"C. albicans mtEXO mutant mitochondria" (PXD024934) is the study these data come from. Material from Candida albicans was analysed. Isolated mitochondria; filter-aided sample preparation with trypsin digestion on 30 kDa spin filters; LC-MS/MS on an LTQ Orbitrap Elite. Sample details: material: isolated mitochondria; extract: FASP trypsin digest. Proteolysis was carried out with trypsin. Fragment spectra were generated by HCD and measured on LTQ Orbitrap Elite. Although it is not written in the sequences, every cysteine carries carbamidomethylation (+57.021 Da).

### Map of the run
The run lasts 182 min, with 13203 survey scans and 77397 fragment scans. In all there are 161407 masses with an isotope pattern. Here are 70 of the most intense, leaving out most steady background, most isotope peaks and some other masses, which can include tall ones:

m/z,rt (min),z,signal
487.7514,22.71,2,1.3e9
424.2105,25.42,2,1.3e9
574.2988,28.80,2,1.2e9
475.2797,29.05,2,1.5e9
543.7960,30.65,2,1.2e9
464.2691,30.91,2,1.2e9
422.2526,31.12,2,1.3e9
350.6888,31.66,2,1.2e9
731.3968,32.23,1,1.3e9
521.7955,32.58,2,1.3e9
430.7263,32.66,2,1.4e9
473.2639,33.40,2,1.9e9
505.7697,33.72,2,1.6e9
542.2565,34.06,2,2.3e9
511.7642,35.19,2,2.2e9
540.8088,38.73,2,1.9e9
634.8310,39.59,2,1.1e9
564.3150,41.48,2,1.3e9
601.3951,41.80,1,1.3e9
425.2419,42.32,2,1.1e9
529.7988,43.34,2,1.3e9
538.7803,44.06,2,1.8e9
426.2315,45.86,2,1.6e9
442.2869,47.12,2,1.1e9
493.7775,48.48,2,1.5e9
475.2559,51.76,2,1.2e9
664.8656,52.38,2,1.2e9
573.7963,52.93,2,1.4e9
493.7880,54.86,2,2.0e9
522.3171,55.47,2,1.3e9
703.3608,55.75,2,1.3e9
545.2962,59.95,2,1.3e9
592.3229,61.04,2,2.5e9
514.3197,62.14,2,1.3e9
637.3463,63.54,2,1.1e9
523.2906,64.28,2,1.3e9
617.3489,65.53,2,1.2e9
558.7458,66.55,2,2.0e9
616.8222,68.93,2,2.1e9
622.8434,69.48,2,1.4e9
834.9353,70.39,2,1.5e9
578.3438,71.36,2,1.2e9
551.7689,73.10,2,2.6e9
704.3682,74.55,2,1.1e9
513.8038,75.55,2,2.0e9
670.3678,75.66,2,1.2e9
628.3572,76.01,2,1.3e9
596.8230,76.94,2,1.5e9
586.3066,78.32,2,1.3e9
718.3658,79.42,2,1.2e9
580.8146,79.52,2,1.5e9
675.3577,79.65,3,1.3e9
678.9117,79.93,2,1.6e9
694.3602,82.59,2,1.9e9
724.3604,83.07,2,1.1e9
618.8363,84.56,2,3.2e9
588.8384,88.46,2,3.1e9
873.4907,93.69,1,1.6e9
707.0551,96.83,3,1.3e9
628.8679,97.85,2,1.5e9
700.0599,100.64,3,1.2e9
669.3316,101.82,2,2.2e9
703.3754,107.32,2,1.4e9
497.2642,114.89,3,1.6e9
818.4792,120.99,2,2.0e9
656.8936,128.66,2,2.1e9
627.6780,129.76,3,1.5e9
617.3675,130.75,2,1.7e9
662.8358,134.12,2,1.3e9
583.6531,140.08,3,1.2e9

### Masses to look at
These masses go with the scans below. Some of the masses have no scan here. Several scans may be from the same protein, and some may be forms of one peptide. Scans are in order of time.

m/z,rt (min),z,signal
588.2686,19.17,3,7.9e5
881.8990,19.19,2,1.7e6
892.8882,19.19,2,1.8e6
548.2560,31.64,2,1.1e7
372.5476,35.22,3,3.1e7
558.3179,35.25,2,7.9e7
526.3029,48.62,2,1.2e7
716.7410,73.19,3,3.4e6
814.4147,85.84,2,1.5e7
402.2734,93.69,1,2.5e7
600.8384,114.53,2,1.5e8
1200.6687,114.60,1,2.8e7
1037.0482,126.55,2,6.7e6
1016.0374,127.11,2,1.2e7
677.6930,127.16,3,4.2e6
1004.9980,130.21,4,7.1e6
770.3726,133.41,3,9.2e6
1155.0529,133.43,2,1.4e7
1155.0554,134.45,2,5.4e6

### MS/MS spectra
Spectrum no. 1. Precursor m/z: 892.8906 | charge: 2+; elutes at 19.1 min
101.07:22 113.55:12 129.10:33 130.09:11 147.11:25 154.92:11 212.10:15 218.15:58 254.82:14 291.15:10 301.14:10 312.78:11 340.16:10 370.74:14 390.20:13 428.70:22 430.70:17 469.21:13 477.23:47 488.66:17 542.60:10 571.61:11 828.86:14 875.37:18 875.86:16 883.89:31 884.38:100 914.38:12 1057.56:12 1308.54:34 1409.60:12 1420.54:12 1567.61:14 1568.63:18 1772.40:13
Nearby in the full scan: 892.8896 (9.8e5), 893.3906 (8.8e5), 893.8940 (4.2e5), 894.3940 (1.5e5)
Putative IDs:
1) QTQQQQESAAADSGDAK + a sodium ion in place of a proton (+21.982 Da) (site open) (0.40)
Peak annotations:
101.07 22 a(1)
113.55 12 unknown
129.10 33 y(1)-H2O
130.09 11 y(1)-NH3
147.11 25 y(1)
154.92 11 unknown
212.10 15 b(2)-H2O
218.15 58 y(2)
254.82 14 unknown
291.15 10 unknown
301.14 10 unknown
312.78 11 unknown
340.16 10 b(3)-H2O
370.74 14 unknown
390.20 13 y(4)
428.70 22 unknown
430.70 17 unknown
469.21 13 b(4)-NH3
477.23 47 y(5)
488.66 17 unknown
542.60 10 unknown
571.61 11 unknown
828.86 14 y(16) 2+
875.37 18 unknown
875.86 16 unknown
883.89 31 prec-H2O 2+
884.38 100 prec-NH3 2+
914.38 12 y(10)
1057.56 12 unknown
1308.54 34 b(12)
1409.60 12 y(14)-H2O
1420.54 12 unknown
1567.61 14 b(15)
1568.63 18 b(15) iso1
1772.40 13 unknown

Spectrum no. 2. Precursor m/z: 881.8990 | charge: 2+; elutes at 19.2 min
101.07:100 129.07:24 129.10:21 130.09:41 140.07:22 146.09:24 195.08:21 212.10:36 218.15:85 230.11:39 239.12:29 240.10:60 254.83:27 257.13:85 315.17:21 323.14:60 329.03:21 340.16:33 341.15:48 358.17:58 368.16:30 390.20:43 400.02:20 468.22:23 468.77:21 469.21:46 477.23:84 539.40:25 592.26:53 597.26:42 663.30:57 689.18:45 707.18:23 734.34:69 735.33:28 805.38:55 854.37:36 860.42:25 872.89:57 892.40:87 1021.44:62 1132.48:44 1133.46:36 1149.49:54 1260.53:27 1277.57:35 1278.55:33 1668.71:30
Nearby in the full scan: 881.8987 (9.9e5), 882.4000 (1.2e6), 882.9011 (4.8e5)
Putative IDs:
1) QTQQQQESAAADSGDAK (0.99)
Peak annotations:
101.07 100 a(1)
129.07 24 unknown
129.10 21 y(1)-H2O
130.09 41 y(1)-NH3
140.07 22 unknown
146.09 24 unknown
195.08 21 unknown
212.10 36 b(2)-H2O
218.15 85 y(2)
230.11 39 b(2)
239.12 29 unknown
240.10 60 unknown
254.83 27 unknown
257.13 85 internal QQ
315.17 21 y(3)-H2O
323.14 60 unknown
329.03 21 unknown
340.16 33 b(3)-H2O
341.15 48 b(3)-NH3
358.17 58 b(3)
368.16 30 unknown
390.20 43 y(4)
400.02 20 unknown
468.22 23 b(4)-H2O
468.77 21 unknown
469.21 46 b(4)-NH3
477.23 84 y(5)
539.40 25 unknown
592.26 53 y(6)
597.26 42 b(5)-NH3
663.30 57 y(7)
689.18 45 unknown
707.18 23 unknown
734.34 69 y(8)
735.33 28 unknown
805.38 55 y(9)
854.37 36 b(7)-NH3
860.42 25 unknown
872.89 57 prec-H2O 2+
892.40 87 y(10)
1021.44 62 y(11)
1132.48 44 y(12)-NH3
1133.46 36 unknown
1149.49 54 y(12)
1260.53 27 y(13)-NH3
1277.57 35 y(13)
1278.55 33 unknown
1668.71 30 unknown

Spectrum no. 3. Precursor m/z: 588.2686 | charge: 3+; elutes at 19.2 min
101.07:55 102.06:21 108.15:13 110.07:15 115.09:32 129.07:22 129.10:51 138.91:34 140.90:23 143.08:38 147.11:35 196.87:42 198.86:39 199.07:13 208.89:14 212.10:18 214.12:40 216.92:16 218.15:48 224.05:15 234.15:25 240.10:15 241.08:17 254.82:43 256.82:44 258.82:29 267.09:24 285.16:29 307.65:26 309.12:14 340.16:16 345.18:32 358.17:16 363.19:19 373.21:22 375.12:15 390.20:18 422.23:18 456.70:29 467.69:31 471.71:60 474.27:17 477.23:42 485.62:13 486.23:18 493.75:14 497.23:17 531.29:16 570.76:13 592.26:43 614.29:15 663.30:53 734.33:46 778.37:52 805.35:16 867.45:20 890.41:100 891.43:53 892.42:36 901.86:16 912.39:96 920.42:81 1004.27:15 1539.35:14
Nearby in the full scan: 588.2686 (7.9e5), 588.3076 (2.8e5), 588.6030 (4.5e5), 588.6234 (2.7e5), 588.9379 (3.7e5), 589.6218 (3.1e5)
Same neutral mass as scan 2, at another charge and at about the same time. Shared peaks include scan 2's b(3), y(2), y(4), y(5), y(6), y(7) and y(8).
Putative IDs:
1) QTQQQQESAAADSGDAK (0.99)
Peak annotations:
101.07 55 a(1)
102.06 21 immonium E
108.15 13 unknown
110.07 15 unknown
115.09 32 unknown
129.07 22 unknown
129.10 51 y(1)-H2O
138.91 34 unknown
140.90 23 unknown
143.08 38 unknown
147.11 35 y(1)
196.87 42 unknown
198.86 39 unknown
199.07 13 unknown
208.89 14 unknown
212.10 18 b(2)-H2O
214.12 40 internal AAA
216.92 16 unknown
218.15 48 y(2)
224.05 15 unknown
234.15 25 unknown
240.10 15 unknown
241.08 17 unknown
254.82 43 unknown
256.82 44 unknown
258.82 29 unknown
267.09 24 unknown
285.16 29 unknown
307.65 26 unknown
309.12 14 unknown
340.16 16 b(3)-H2O
345.18 32 unknown
358.17 16 b(3)
363.19 19 unknown
373.21 22 unknown
375.12 15 internal DSGD
390.20 18 y(4)
422.23 18 unknown
456.70 29 unknown
467.69 31 unknown
471.71 60 unknown
474.27 17 unknown
477.23 42 y(5)
485.62 13 unknown
486.23 18 b(4)
493.75 14 unknown
497.23 17 unknown
531.29 16 unknown
570.76 13 unknown
592.26 43 y(6)
614.29 15 b(5)
663.30 53 y(7)
734.33 46 y(8)
778.37 52 unknown
805.35 16 unknown
867.45 20 unknown
890.41 100 unknown
891.43 53 unknown
892.42 36 unknown
901.86 16 unknown
912.39 96 unknown
920.42 81 unknown
1004.27 15 unknown
1539.35 14 unknown

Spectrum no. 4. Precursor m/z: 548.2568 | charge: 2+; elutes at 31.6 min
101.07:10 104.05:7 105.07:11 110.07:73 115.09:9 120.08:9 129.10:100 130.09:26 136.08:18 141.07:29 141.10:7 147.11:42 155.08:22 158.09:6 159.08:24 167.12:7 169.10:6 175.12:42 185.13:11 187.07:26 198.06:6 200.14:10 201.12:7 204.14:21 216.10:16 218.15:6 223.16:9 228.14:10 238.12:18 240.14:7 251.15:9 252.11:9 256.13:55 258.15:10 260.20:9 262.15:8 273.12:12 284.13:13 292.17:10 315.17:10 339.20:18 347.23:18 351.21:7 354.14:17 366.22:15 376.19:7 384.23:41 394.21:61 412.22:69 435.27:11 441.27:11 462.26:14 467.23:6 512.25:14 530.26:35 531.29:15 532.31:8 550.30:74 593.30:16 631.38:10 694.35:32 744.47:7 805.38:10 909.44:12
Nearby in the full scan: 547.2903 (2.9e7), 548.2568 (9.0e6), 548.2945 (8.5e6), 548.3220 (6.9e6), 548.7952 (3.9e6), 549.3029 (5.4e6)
Putative IDs:
1) ADSQTMDSLK (0.99)
Peak annotations:
101.07 10 immonium Q
104.05 7 immonium M
105.07 11 unknown
110.07 73 unknown
115.09 9 unknown
120.08 9 unknown
129.10 100 y(1)-H2O
130.09 26 y(1)-NH3
136.08 18 unknown
141.07 29 unknown
141.10 7 unknown
147.11 42 y(1)
155.08 22 unknown
158.09 6 unknown
159.08 24 a(2)
167.12 7 unknown
169.10 6 unknown
175.12 42 unknown
185.13 11 unknown
187.07 26 b(2)
198.06 6 unknown
200.14 10 unknown
201.12 7 unknown
204.14 21 unknown
216.10 16 unknown
218.15 6 unknown
223.16 9 unknown
228.14 10 unknown
238.12 18 unknown
240.14 7 unknown
251.15 9 unknown
252.11 9 unknown
256.13 55 unknown
258.15 10 unknown
260.20 9 y(2)
262.15 8 unknown
273.12 12 unknown
284.13 13 unknown
292.17 10 unknown
315.17 10 unknown
339.20 18 unknown
347.23 18 y(3)
351.21 7 unknown
354.14 17 unknown
366.22 15 unknown
376.19 7 unknown
384.23 41 unknown
394.21 61 unknown
412.22 69 unknown
435.27 11 unknown
441.27 11 unknown
462.26 14 y(4)
467.23 6 unknown
512.25 14 unknown
530.26 35 unknown
531.29 15 unknown
532.31 8 unknown
550.30 74 unknown
593.30 16 y(5)
631.38 10 unknown
694.35 32 y(6)
744.47 7 unknown
805.38 10 y(7)-NH3
909.44 12 y(8)

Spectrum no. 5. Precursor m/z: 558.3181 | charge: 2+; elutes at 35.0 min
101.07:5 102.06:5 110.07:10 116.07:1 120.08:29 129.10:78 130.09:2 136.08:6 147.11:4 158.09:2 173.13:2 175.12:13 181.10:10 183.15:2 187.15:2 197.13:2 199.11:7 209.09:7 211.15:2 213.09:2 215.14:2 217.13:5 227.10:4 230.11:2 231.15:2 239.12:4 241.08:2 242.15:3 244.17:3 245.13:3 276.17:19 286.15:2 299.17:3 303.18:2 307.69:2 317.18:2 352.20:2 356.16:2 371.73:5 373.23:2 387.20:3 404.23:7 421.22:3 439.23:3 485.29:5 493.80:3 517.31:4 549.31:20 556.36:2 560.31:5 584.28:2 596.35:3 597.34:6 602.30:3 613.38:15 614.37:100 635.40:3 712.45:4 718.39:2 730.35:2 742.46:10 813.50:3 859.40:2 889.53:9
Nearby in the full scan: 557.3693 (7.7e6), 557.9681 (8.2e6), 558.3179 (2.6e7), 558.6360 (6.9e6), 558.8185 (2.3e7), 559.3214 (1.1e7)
Putative IDs:
1) EPFKPITQR (0.99)
Peak annotations:
101.07 5 immonium Q
102.06 5 a(1)
110.07 10 unknown
116.07 1 unknown
120.08 29 immonium F
129.10 78 unknown
130.09 2 unknown
136.08 6 unknown
147.11 4 unknown
158.09 2 y(1)-NH3
173.13 2 unknown
175.12 13 y(1)
181.10 10 unknown
183.15 2 internal PI-CO
187.15 2 internal IT-CO
197.13 2 internal IT-H2O
199.11 7 a(2)
209.09 7 b(2)-H2O
211.15 2 internal PI
213.09 2 unknown
215.14 2 internal IT
217.13 5 internal PF-CO
227.10 4 b(2)
230.11 2 internal TQ
231.15 2 unknown
239.12 4 unknown
241.08 2 unknown
242.15 3 unknown
244.17 3 unknown
245.13 3 internal PF
276.17 19 internal FK
286.15 2 y(2)-NH3
299.17 3 y(5)-NH3 2+
303.18 2 y(2)
307.69 2 y(5) 2+
317.18 2 unknown
352.20 2 unknown
356.16 2 b(3)-H2O
371.73 5 y(6) 2+
373.23 2 unknown
387.20 3 y(3)-NH3
404.23 7 y(3)
421.22 3 unknown
439.23 3 unknown
485.29 5 y(8)-NH3 2+
493.80 3 y(8) 2+
517.31 4 y(4)
549.31 20 prec-H2O 2+
556.36 2 unknown
560.31 5 unknown
584.28 2 unknown
596.35 3 y(5)-H2O
597.34 6 y(5)-NH3
602.30 3 unknown
613.38 15 unknown
614.37 100 y(5)
635.40 3 unknown
712.45 4 unknown
718.39 2 unknown
730.35 2 unknown
742.46 10 y(6)
813.50 3 unknown
859.40 2 unknown
889.53 9 y(7)

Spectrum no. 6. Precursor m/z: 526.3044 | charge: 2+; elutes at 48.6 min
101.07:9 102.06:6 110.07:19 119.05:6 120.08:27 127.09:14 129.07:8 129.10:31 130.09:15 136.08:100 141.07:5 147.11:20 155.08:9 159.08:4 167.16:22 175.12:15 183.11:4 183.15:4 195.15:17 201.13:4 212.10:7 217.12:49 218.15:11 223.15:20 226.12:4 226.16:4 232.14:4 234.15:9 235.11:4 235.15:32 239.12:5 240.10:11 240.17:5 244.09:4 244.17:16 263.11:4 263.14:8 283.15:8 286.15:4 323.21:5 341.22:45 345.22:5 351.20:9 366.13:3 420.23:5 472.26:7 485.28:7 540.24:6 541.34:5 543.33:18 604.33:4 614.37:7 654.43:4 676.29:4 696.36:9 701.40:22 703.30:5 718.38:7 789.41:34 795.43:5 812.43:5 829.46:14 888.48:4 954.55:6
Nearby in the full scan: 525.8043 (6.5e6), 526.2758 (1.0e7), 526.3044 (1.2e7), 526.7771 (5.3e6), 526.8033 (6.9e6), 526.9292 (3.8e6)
Putative IDs:
1) GPNQISLPPK at M+1 (0.99)
Peak annotations:
101.07 9 immonium Q
102.06 6 unknown
110.07 19 unknown
119.05 6 unknown
120.08 27 unknown
127.09 14 a(2)
129.07 8 unknown
129.10 31 y(1)-H2O
130.09 15 y(1)-NH3
136.08 100 unknown
141.07 5 unknown
147.11 20 y(1)
155.08 9 b(2)
159.08 4 unknown
167.16 22 unknown
175.12 15 unknown
183.11 4 unknown
183.15 4 unknown
195.15 17 unknown
201.13 4 unknown
212.10 7 unknown
217.12 49 unknown
218.15 11 unknown
223.15 20 unknown
226.12 4 unknown
226.16 4 y(2)-H2O
232.14 4 unknown
234.15 9 unknown
235.11 4 unknown
235.15 32 unknown
239.12 5 unknown
240.10 11 unknown
240.17 5 unknown
244.09 4 unknown
244.17 16 y(2)
263.11 4 unknown
263.14 8 unknown
283.15 8 unknown
286.15 4 unknown
323.21 5 y(3)-H2O
341.22 45 y(3)
345.22 5 unknown
351.20 9 unknown
366.13 3 unknown
420.23 5 unknown
472.26 7 unknown
485.28 7 unknown
540.24 6 unknown
541.34 5 y(5)
543.33 18 unknown
604.33 4 unknown
614.37 7 unknown
654.43 4 y(6)
676.29 4 unknown
696.36 9 unknown
701.40 22 unknown
703.30 5 unknown
718.38 7 unknown
789.41 34 unknown
795.43 5 unknown
812.43 5 unknown
829.46 14 unknown
888.48 4 unknown
954.55 6 unknown

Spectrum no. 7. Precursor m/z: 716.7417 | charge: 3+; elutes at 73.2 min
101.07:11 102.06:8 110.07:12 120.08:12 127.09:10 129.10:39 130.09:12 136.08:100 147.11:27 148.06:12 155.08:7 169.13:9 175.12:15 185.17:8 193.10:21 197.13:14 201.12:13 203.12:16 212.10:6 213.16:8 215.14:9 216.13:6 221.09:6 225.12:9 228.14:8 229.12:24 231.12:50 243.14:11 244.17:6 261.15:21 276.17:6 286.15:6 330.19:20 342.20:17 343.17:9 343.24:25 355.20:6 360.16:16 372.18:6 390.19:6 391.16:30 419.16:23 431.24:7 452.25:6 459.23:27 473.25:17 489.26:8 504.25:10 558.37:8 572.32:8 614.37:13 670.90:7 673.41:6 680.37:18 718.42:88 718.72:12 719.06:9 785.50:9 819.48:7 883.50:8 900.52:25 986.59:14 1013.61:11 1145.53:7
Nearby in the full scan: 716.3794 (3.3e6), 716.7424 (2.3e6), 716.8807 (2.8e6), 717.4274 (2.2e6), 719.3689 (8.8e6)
Putative IDs:
1) GPNQISLPPKEPFKPITQR at M+1 (0.70)
Peak annotations:
101.07 11 immonium Q
102.06 8 immonium E
110.07 12 unknown
120.08 12 immonium F
127.09 10 a(2)
129.10 39 unknown
130.09 12 unknown
136.08 100 unknown
147.11 27 unknown
148.06 12 unknown
155.08 7 b(2)
169.13 9 unknown
175.12 15 y(1)
185.17 8 unknown
193.10 21 unknown
197.13 14 unknown
201.12 13 unknown
203.12 16 unknown
212.10 6 unknown
213.16 8 unknown
215.14 9 unknown
216.13 6 unknown
221.09 6 unknown
225.12 9 unknown
228.14 8 unknown
229.12 24 unknown
231.12 50 unknown
243.14 11 unknown
244.17 6 unknown
261.15 21 unknown
276.17 6 unknown
286.15 6 y(2)-NH3
330.19 20 unknown
342.20 17 unknown
343.17 9 unknown
343.24 25 unknown
355.20 6 unknown
360.16 16 unknown
372.18 6 unknown
390.19 6 unknown
391.16 30 unknown
419.16 23 unknown
431.24 7 unknown
452.25 6 unknown
459.23 27 unknown
473.25 17 unknown
489.26 8 unknown
504.25 10 unknown
558.37 8 unknown
572.32 8 b(11)-H2O 2+
614.37 13 y(5)
670.90 7 y(11) 2+
673.41 6 unknown
680.37 18 unknown
718.42 88 unknown
718.72 12 unknown
719.06 9 unknown
785.50 9 unknown
819.48 7 y(14) 2+
883.50 8 unknown
900.52 25 unknown
986.59 14 y(8)
1013.61 11 unknown
1145.53 7 unknown

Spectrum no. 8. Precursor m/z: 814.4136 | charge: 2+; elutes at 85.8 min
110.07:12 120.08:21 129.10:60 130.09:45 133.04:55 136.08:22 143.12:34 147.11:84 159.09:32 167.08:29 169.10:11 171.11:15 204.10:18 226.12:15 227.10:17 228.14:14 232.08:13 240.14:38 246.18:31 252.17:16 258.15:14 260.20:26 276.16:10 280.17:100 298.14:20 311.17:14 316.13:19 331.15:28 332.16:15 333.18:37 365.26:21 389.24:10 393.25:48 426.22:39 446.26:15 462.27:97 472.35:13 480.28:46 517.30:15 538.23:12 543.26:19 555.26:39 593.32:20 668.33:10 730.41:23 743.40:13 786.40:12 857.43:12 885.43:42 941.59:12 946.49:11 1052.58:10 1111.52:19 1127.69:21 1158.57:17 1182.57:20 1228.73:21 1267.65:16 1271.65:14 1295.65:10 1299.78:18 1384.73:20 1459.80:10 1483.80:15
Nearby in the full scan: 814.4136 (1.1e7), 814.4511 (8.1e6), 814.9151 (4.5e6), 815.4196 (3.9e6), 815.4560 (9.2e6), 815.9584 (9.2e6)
Putative IDs:
1) RAFEYFAPEALGEK (0.90)
Peak annotations:
110.07 12 unknown
120.08 21 immonium F
129.10 60 y(1)-H2O
130.09 45 y(1)-NH3
133.04 55 unknown
136.08 22 immonium Y
143.12 34 unknown
147.11 84 y(1)
159.09 32 unknown
167.08 29 unknown
169.10 11 unknown
171.11 15 unknown
204.10 18 unknown
226.12 15 unknown
227.10 17 unknown
228.14 14 unknown
232.08 13 unknown
240.14 38 unknown
246.18 31 unknown
252.17 16 unknown
258.15 14 y(2)-H2O
260.20 26 unknown
276.16 10 y(2)
280.17 100 unknown
298.14 20 internal APE
311.17 14 unknown
316.13 19 unknown
331.15 28 unknown
332.16 15 unknown
333.18 37 y(3)
365.26 21 unknown
389.24 10 unknown
393.25 48 unknown
426.22 39 unknown
446.26 15 y(4)
462.27 97 unknown
472.35 13 unknown
480.28 46 unknown
517.30 15 y(5)
538.23 12 unknown
543.26 19 unknown
555.26 39 unknown
593.32 20 unknown
668.33 10 b(12)-NH3 2+
730.41 23 unknown
743.40 13 y(7)
786.40 12 unknown
857.43 12 a(7)
885.43 42 b(7)
941.59 12 unknown
946.49 11 unknown
1052.58 10 unknown
1111.52 19 b(9)
1127.69 21 unknown
1158.57 17 unknown
1182.57 20 b(10)
1228.73 21 unknown
1267.65 16 a(11)
1271.65 14 unknown
1295.65 10 b(11)
1299.78 18 unknown
1384.73 20 unknown
1459.80 10 unknown
1483.80 15 unknown

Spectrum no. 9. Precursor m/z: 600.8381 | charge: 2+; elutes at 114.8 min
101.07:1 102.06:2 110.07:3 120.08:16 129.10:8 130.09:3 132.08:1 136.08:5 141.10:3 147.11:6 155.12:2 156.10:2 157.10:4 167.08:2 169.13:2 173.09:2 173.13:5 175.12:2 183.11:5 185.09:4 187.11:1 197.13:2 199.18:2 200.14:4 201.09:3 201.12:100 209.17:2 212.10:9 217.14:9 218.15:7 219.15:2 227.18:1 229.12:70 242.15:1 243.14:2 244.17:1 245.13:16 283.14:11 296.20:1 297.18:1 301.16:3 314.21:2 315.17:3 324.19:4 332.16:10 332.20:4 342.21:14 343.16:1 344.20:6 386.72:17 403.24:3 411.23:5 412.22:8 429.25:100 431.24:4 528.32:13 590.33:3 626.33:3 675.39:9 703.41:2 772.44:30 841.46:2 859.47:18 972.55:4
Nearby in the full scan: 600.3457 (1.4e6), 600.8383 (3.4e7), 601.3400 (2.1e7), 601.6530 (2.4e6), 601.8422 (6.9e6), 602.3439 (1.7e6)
Putative IDs:
1) DLLSPFVPNAK (0.99)
Peak annotations:
101.07 1 unknown
102.06 2 unknown
110.07 3 unknown
120.08 16 immonium F
129.10 8 y(1)-H2O
130.09 3 y(1)-NH3
132.08 1 unknown
136.08 5 unknown
141.10 3 unknown
147.11 6 y(1)
155.12 2 unknown
156.10 2 unknown
157.10 4 internal SP-CO
167.08 2 internal SP-H2O
169.13 2 internal VP-CO
173.09 2 unknown
173.13 5 unknown
175.12 2 unknown
183.11 5 unknown
185.09 4 internal SP
187.11 1 unknown
197.13 2 internal VP
199.18 2 internal LL-CO
200.14 4 y(2)-H2O
201.09 3 unknown
201.12 100 a(2)
209.17 2 unknown
212.10 9 internal PN
217.14 9 internal PF-CO
218.15 7 y(2)
219.15 2 unknown
227.18 1 internal LL
229.12 70 b(2)
242.15 1 unknown
243.14 2 unknown
244.17 1 unknown
245.13 16 internal PF
283.14 11 internal PNA
296.20 1 unknown
297.18 1 unknown
301.16 3 unknown
314.21 2 a(3)
315.17 3 y(3)-NH3
324.19 4 b(3)-H2O
332.16 10 internal SPF
332.20 4 y(3)
342.21 14 b(3)
343.16 1 unknown
344.20 6 internal PFV
386.72 17 y(7) 2+
403.24 3 unknown
411.23 5 y(4)-H2O
412.22 8 y(4)-NH3
429.25 100 y(4)
431.24 4 unknown
528.32 13 y(5)
590.33 3 unknown
626.33 3 internal PFVPNA
675.39 9 y(6)
703.41 2 unknown
772.44 30 unknown
841.46 2 y(8)-H2O
859.47 18 y(8)
972.55 4 y(9)

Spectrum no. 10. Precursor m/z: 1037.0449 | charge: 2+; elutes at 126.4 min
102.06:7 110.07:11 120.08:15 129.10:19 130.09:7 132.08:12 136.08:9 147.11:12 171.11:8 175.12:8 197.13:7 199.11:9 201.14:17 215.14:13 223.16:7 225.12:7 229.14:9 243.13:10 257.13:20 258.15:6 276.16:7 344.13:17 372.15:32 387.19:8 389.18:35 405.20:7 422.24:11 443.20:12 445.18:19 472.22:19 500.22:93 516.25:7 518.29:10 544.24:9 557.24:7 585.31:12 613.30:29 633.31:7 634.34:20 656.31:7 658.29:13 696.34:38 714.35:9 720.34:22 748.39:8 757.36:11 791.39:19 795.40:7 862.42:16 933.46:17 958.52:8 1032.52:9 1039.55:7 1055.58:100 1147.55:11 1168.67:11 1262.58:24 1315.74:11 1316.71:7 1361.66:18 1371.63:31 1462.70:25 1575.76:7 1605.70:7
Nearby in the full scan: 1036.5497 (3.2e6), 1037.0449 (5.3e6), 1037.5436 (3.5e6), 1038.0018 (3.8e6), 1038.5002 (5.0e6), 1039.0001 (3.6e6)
Putative IDs:
1) TPMDVNVFIPPINPTSTTK at M+1 (0.99)
Peak annotations:
102.06 7 unknown
110.07 11 unknown
120.08 15 immonium F
129.10 19 y(1)-H2O
130.09 7 y(1)-NH3
132.08 12 unknown
136.08 9 unknown
147.11 12 y(1)
171.11 8 a(2)
175.12 8 unknown
197.13 7 unknown
199.11 9 b(2)
201.14 17 unknown
215.14 13 unknown
223.16 7 unknown
225.12 7 unknown
229.14 9 unknown
243.13 10 unknown
257.13 20 unknown
258.15 6 unknown
276.16 7 unknown
344.13 17 internal PMD
372.15 32 unknown
387.19 8 internal PTST
389.18 35 unknown
405.20 7 unknown
422.24 11 internal PPIN
443.20 12 internal PMDV
445.18 19 b(4)
472.22 19 unknown
500.22 93 unknown
516.25 7 a(5)
518.29 10 unknown
544.24 9 b(5)
557.24 7 internal PMDVN
585.31 12 unknown
613.30 29 unknown
633.31 7 unknown
634.34 20 y(6)
656.31 7 internal PMDVNV
658.29 13 b(6)
696.34 38 unknown
714.35 9 unknown
720.34 22 unknown
748.39 8 y(7)
757.36 11 b(7)
791.39 19 unknown
795.40 7 unknown
862.42 16 unknown
933.46 17 unknown
958.52 8 y(9)
1032.52 9 unknown
1039.55 7 unknown
1055.58 100 y(10)
1147.55 11 unknown
1168.67 11 y(11)
1262.58 24 unknown
1315.74 11 y(12)
1316.71 7 unknown
1361.66 18 unknown
1371.63 31 unknown
1462.70 25 unknown
1575.76 7 unknown
1605.70 7 unknown

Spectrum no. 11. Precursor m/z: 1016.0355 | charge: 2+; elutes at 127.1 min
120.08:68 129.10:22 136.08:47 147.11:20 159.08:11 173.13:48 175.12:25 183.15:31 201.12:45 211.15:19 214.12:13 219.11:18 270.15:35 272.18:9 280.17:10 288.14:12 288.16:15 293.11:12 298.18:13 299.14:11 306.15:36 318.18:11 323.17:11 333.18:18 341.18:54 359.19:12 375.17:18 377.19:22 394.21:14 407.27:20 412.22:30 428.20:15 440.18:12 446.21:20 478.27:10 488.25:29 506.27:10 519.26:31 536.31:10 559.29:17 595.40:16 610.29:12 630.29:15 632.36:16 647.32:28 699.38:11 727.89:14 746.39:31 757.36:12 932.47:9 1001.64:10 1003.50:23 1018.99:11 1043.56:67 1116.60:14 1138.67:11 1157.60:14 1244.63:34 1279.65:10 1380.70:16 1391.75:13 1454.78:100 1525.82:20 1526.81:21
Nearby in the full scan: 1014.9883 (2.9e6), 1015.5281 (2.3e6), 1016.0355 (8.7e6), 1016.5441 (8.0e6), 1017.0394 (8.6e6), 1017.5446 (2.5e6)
Putative IDs:
1) SISAFAPISNPSIVQWGEK (0.99)
Peak annotations:
120.08 68 immonium F
129.10 22 y(1)-H2O
136.08 47 unknown
147.11 20 y(1)
159.08 11 internal SA
173.13 48 a(2)
175.12 25 unknown
183.15 31 internal PI-CO
201.12 45 b(2)
211.15 19 internal PI
214.12 13 unknown
219.11 18 internal AF
270.15 35 b(3)-H2O
272.18 9 unknown
280.17 10 internal PIS-H2O
288.14 12 internal SAF-H2O
288.16 15 unknown
293.11 12 unknown
298.18 13 internal PIS
299.14 11 unknown
306.15 36 internal SAF
318.18 11 unknown
323.17 11 unknown
333.18 18 y(3)
341.18 54 b(4)-H2O
359.19 12 b(4)
375.17 18 unknown
377.19 22 internal SAFA
394.21 14 unknown
407.27 20 unknown
412.22 30 internal PISN
428.20 15 unknown
440.18 12 unknown
446.21 20 unknown
478.27 10 unknown
488.25 29 b(5)-H2O
506.27 10 unknown
519.26 31 y(4)
536.31 10 unknown
559.29 17 b(6)-H2O
595.40 16 unknown
610.29 12 unknown
630.29 15 y(5)-NH3
632.36 16 unknown
647.32 28 y(5)
699.38 11 unknown
727.89 14 y(13) 2+
746.39 31 y(6)
757.36 12 unknown
932.47 9 unknown
1001.64 10 unknown
1003.50 23 unknown
1018.99 11 unknown
1043.56 67 y(9)
1116.60 14 unknown
1138.67 11 unknown
1157.60 14 y(10)
1244.63 34 y(11)
1279.65 10 unknown
1380.70 16 unknown
1391.75 13 unknown
1454.78 100 y(13)
1525.82 20 y(14)
1526.81 21 y(14) iso1
Probably mixed in: LDEAGYTYIANADWSALR [z=2] - 175.12: y(1); 632.36: y(5); 1003.50: y(9); 1279.65: y(11); 1380.70: y(12)

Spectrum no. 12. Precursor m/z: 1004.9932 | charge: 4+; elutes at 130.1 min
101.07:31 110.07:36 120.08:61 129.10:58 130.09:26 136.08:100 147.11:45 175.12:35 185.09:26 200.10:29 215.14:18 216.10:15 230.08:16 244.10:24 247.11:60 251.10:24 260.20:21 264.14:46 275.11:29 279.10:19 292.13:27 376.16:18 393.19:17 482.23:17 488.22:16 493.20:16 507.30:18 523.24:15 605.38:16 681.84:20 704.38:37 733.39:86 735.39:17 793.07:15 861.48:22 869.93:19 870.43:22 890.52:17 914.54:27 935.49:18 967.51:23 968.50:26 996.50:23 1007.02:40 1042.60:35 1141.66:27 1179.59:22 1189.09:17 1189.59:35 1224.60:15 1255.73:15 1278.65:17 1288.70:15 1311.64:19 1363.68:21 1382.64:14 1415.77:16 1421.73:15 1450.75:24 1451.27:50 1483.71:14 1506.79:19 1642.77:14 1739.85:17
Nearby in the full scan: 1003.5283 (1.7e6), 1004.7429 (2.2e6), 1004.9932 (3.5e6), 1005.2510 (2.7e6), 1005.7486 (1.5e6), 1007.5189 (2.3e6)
Putative IDs:
1) QYTTTN(+0.98)DYQPSILIHQGLNDNFYADQLKPENFVK at M+1 (0.25)
2) QYTTTNDYQPSILIHQGLNDN(+0.98)FYADQLKPENFVK at M+1 (0.10)
3) QYTTTNDYQPSILIHQGLN(+0.98)DNFYADQLKPENFVK at M+1 (0.10)
4) QYTTTNDYQ(+0.98)PSILIHQGLNDNFYADQLKPENFVK at M+1 (0.05)
Peak annotations (best match):
101.07 31 a(1)
110.07 36 immonium H
120.08 61 immonium F
129.10 58 y(1)-H2O
130.09 26 y(1)-NH3
136.08 100 immonium Y
147.11 45 y(1)
175.12 35 unknown
185.09 26 unknown
200.10 29 unknown
215.14 18 unknown
216.10 15 unknown
230.08 16 unknown
244.10 24 unknown
247.11 60 unknown
251.10 24 unknown
260.20 21 unknown
264.14 46 a(2)
275.11 29 b(2)-NH3
279.10 19 unknown
292.13 27 b(2)
376.16 18 b(3)-NH3
393.19 17 b(3)
482.23 17 unknown
488.22 16 internal PENF
493.20 16 unknown
507.30 18 y(4)
523.24 15 unknown
605.38 16 unknown
681.84 20 unknown
704.38 37 unknown
733.39 86 y(6)
735.39 17 unknown
793.07 15 y(20) 3+
861.48 22 y(7)
869.93 19 unknown
870.43 22 unknown
890.52 17 unknown
914.54 27 unknown
935.49 18 unknown
967.51 23 y(25) 3+
968.50 26 unknown
996.50 23 unknown
1007.02 40 unknown
1042.60 35 unknown
1141.66 27 unknown
1179.59 22 unknown
1189.09 17 y(20) 2+
1189.59 35 y(20) 2+ iso1
1224.60 15 unknown
1255.73 15 unknown
1278.65 17 unknown
1288.70 15 y(11)
1311.64 19 unknown
1363.68 21 unknown
1382.64 14 unknown
1415.77 16 unknown
1421.73 15 unknown
1450.75 24 y(25) 2+
1451.27 50 unknown
1483.71 14 unknown
1506.79 19 unknown
1642.77 14 unknown
1739.85 17 unknown

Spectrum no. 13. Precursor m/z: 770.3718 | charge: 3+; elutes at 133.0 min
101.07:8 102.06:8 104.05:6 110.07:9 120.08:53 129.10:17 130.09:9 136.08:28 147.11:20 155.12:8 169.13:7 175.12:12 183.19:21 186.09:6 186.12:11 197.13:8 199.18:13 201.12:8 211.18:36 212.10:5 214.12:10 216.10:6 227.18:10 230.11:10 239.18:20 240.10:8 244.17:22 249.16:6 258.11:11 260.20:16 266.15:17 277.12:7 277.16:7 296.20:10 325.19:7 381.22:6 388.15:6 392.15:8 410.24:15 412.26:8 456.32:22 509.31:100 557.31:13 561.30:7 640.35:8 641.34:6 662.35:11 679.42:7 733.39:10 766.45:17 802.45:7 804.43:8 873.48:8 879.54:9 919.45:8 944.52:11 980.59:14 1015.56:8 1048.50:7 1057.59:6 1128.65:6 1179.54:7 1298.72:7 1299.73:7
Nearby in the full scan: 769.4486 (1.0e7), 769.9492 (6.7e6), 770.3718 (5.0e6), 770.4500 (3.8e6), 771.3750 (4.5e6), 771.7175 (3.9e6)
Putative IDs:
1) NVGCVPINYLMEDAATAEVSR (0.90)
Peak annotations:
101.07 8 unknown
102.06 8 immonium E
104.05 6 immonium M
110.07 9 unknown
120.08 53 unknown
129.10 17 unknown
130.09 9 unknown
136.08 28 immonium Y
147.11 20 unknown
155.12 8 unknown
169.13 7 unknown
175.12 12 y(1)
183.19 21 unknown
186.09 6 unknown
186.12 11 a(2)
197.13 8 unknown
199.18 13 unknown
201.12 8 unknown
211.18 36 unknown
212.10 5 unknown
214.12 10 b(2)
216.10 6 unknown
227.18 10 unknown
230.11 10 unknown
239.18 20 unknown
240.10 8 unknown
244.17 22 unknown
249.16 6 unknown
258.11 11 unknown
260.20 16 unknown
266.15 17 unknown
277.12 7 unknown
277.16 7 unknown
296.20 10 unknown
325.19 7 unknown
381.22 6 unknown
388.15 6 unknown
392.15 8 unknown
410.24 15 unknown
412.26 8 unknown
456.32 22 unknown
509.31 100 unknown
557.31 13 unknown
561.30 7 y(5)
640.35 8 unknown
641.34 6 unknown
662.35 11 y(6)
679.42 7 unknown
733.39 10 y(7)
766.45 17 unknown
802.45 7 unknown
804.43 8 y(8)
873.48 8 unknown
879.54 9 unknown
919.45 8 y(9)
944.52 11 unknown
980.59 14 unknown
1015.56 8 unknown
1048.50 7 y(10)
1057.59 6 unknown
1128.65 6 unknown
1179.54 7 y(11)
1298.72 7 unknown
1299.73 7 unknown

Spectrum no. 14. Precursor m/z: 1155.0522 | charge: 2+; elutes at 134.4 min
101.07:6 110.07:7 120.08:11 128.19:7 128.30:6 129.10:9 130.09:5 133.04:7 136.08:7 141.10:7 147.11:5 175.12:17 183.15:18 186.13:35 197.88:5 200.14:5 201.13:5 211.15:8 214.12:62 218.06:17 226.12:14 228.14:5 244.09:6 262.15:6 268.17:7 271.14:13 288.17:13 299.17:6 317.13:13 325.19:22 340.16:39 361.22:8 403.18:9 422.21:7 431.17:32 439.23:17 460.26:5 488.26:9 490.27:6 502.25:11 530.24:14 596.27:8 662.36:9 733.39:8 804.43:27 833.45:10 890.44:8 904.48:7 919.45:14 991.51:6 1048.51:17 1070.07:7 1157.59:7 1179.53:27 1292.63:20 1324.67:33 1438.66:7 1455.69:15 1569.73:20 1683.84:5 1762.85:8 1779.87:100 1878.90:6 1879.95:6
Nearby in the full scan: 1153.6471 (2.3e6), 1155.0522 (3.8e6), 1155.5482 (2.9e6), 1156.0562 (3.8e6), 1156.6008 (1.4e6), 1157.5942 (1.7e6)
The same neutral mass as scan 13, in a different charge state. Shared peaks include that scan's b(2), y(1), y(6), y(7), y(8), y(9), y(10) and y(11).
Putative IDs:
1) NVGCVPINYLMEDAATAEVSR (0.99)
Peak annotations:
101.07 6 unknown
110.07 7 unknown
120.08 11 unknown
128.19 7 unknown
128.30 6 unknown
129.10 9 unknown
130.09 5 unknown
133.04 7 immonium C(cam)
136.08 7 immonium Y
141.10 7 unknown
147.11 5 unknown
175.12 17 y(1)
183.15 18 internal PI-CO
186.13 35 a(2)
197.88 5 unknown
200.14 5 internal IN-CO
201.13 5 unknown
211.15 8 internal PI
214.12 62 b(2)
218.06 17 internal GC
226.12 14 unknown
228.14 5 internal IN
244.09 6 unknown
262.15 6 y(2)
268.17 7 unknown
271.14 13 b(3)
288.17 13 unknown
299.17 6 unknown
317.13 13 internal VGC
325.19 22 internal PIN
340.16 39 unknown
361.22 8 y(3)
403.18 9 a(4)
422.21 7 unknown
431.17 32 b(4)
439.23 17 unknown
460.26 5 unknown
488.26 9 internal PINY
490.27 6 y(4)
502.25 11 a(5)
530.24 14 b(5)
596.27 8 unknown
662.36 9 y(6)
733.39 8 y(7)
804.43 27 y(8)
833.45 10 unknown
890.44 8 y(16) 2+
904.48 7 unknown
919.45 14 y(9)
991.51 6 unknown
1048.51 17 y(10)
1070.07 7 unknown
1157.59 7 unknown
1179.53 27 y(11)
1292.63 20 y(12)
1324.67 33 unknown
1438.66 7 y(13)-NH3
1455.69 15 y(13)
1569.73 20 y(14)
1683.84 5 unknown
1762.85 8 y(16)-NH3
1779.87 100 y(16)
1878.90 6 unknown
1879.95 6 unknown

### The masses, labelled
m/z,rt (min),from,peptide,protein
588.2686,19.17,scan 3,QTQQQQESAAADSGDAK,RPL7
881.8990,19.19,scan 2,QTQQQQESAAADSGDAK,RPL7
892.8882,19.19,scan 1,QTQQQQESAAADSGDAK with a sodium ion in place of a proton (+21.982 Da); the site is not settled (only a guess),"RPL7, if the peptide is right"
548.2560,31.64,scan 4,ADSQTMDSLK,RPL7
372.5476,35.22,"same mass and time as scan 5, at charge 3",EPFKPITQR,MLS1
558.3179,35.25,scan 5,EPFKPITQR,MLS1
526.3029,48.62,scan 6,GPNQISLPPK at M+1,MLS1
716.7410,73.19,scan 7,GPNQISLPPKEPFKPITQR at M+1 (uncertain),"MLS1, if the peptide is right"
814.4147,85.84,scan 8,RAFEYFAPEALGEK,MLS1
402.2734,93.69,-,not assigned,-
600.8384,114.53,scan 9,DLLSPFVPNAK,MLS1
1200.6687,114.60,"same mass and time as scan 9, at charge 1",DLLSPFVPNAK,MLS1
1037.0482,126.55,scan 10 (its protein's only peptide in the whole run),TPMDVNVFIPPINPTSTTK at M+1,S-formylglutathione hydrolase (A0A1D8PU04) (rests on one peptide)
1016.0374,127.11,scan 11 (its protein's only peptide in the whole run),SISAFAPISNPSIVQWGEK,S-formylglutathione hydrolase (A0A1D8PU04) (rests on one peptide)
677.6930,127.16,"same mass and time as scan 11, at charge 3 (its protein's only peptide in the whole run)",SISAFAPISNPSIVQWGEK,S-formylglutathione hydrolase (A0A1D8PU04) (rests on one peptide)
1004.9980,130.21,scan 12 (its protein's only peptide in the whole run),QYTTTN(+0.98)DYQPSILIHQGLNDNFYADQLKPENFVK at M+1 (only a guess),"S-formylglutathione hydrolase (A0A1D8PU04), if the peptide is right (rests on one peptide)"
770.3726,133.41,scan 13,NVGCVPINYLMEDAATAEVSR,MLS1
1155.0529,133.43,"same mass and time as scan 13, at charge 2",NVGCVPINYLMEDAATAEVSR,MLS1
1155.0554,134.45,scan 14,NVGCVPINYLMEDAATAEVSR,MLS1

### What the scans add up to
- Scans 2, 3 and 4: 2 peptides of Rpl7p (RPL7, Q59V85). These scans cover residues 76-92 and 132-141 of its 295 residues. Scan 1 may belong here too.
- Scans 5, 6, 8, 9, 13 and 14: 5 peptides of Malate synthase (MLS1, Q5APD2). These scans cover residues 394-423, 446-466 and 513-526 of its 551 residues. Scan 7 may belong here too.
- Scans 10 and 11: 2 peptides of S-formylglutathione hydrolase (CAALFM_CR09670CA, A0A1D8PU04). These scans cover residues 28-46 and 174-192 of its 303 residues. Scan 12 may belong here too.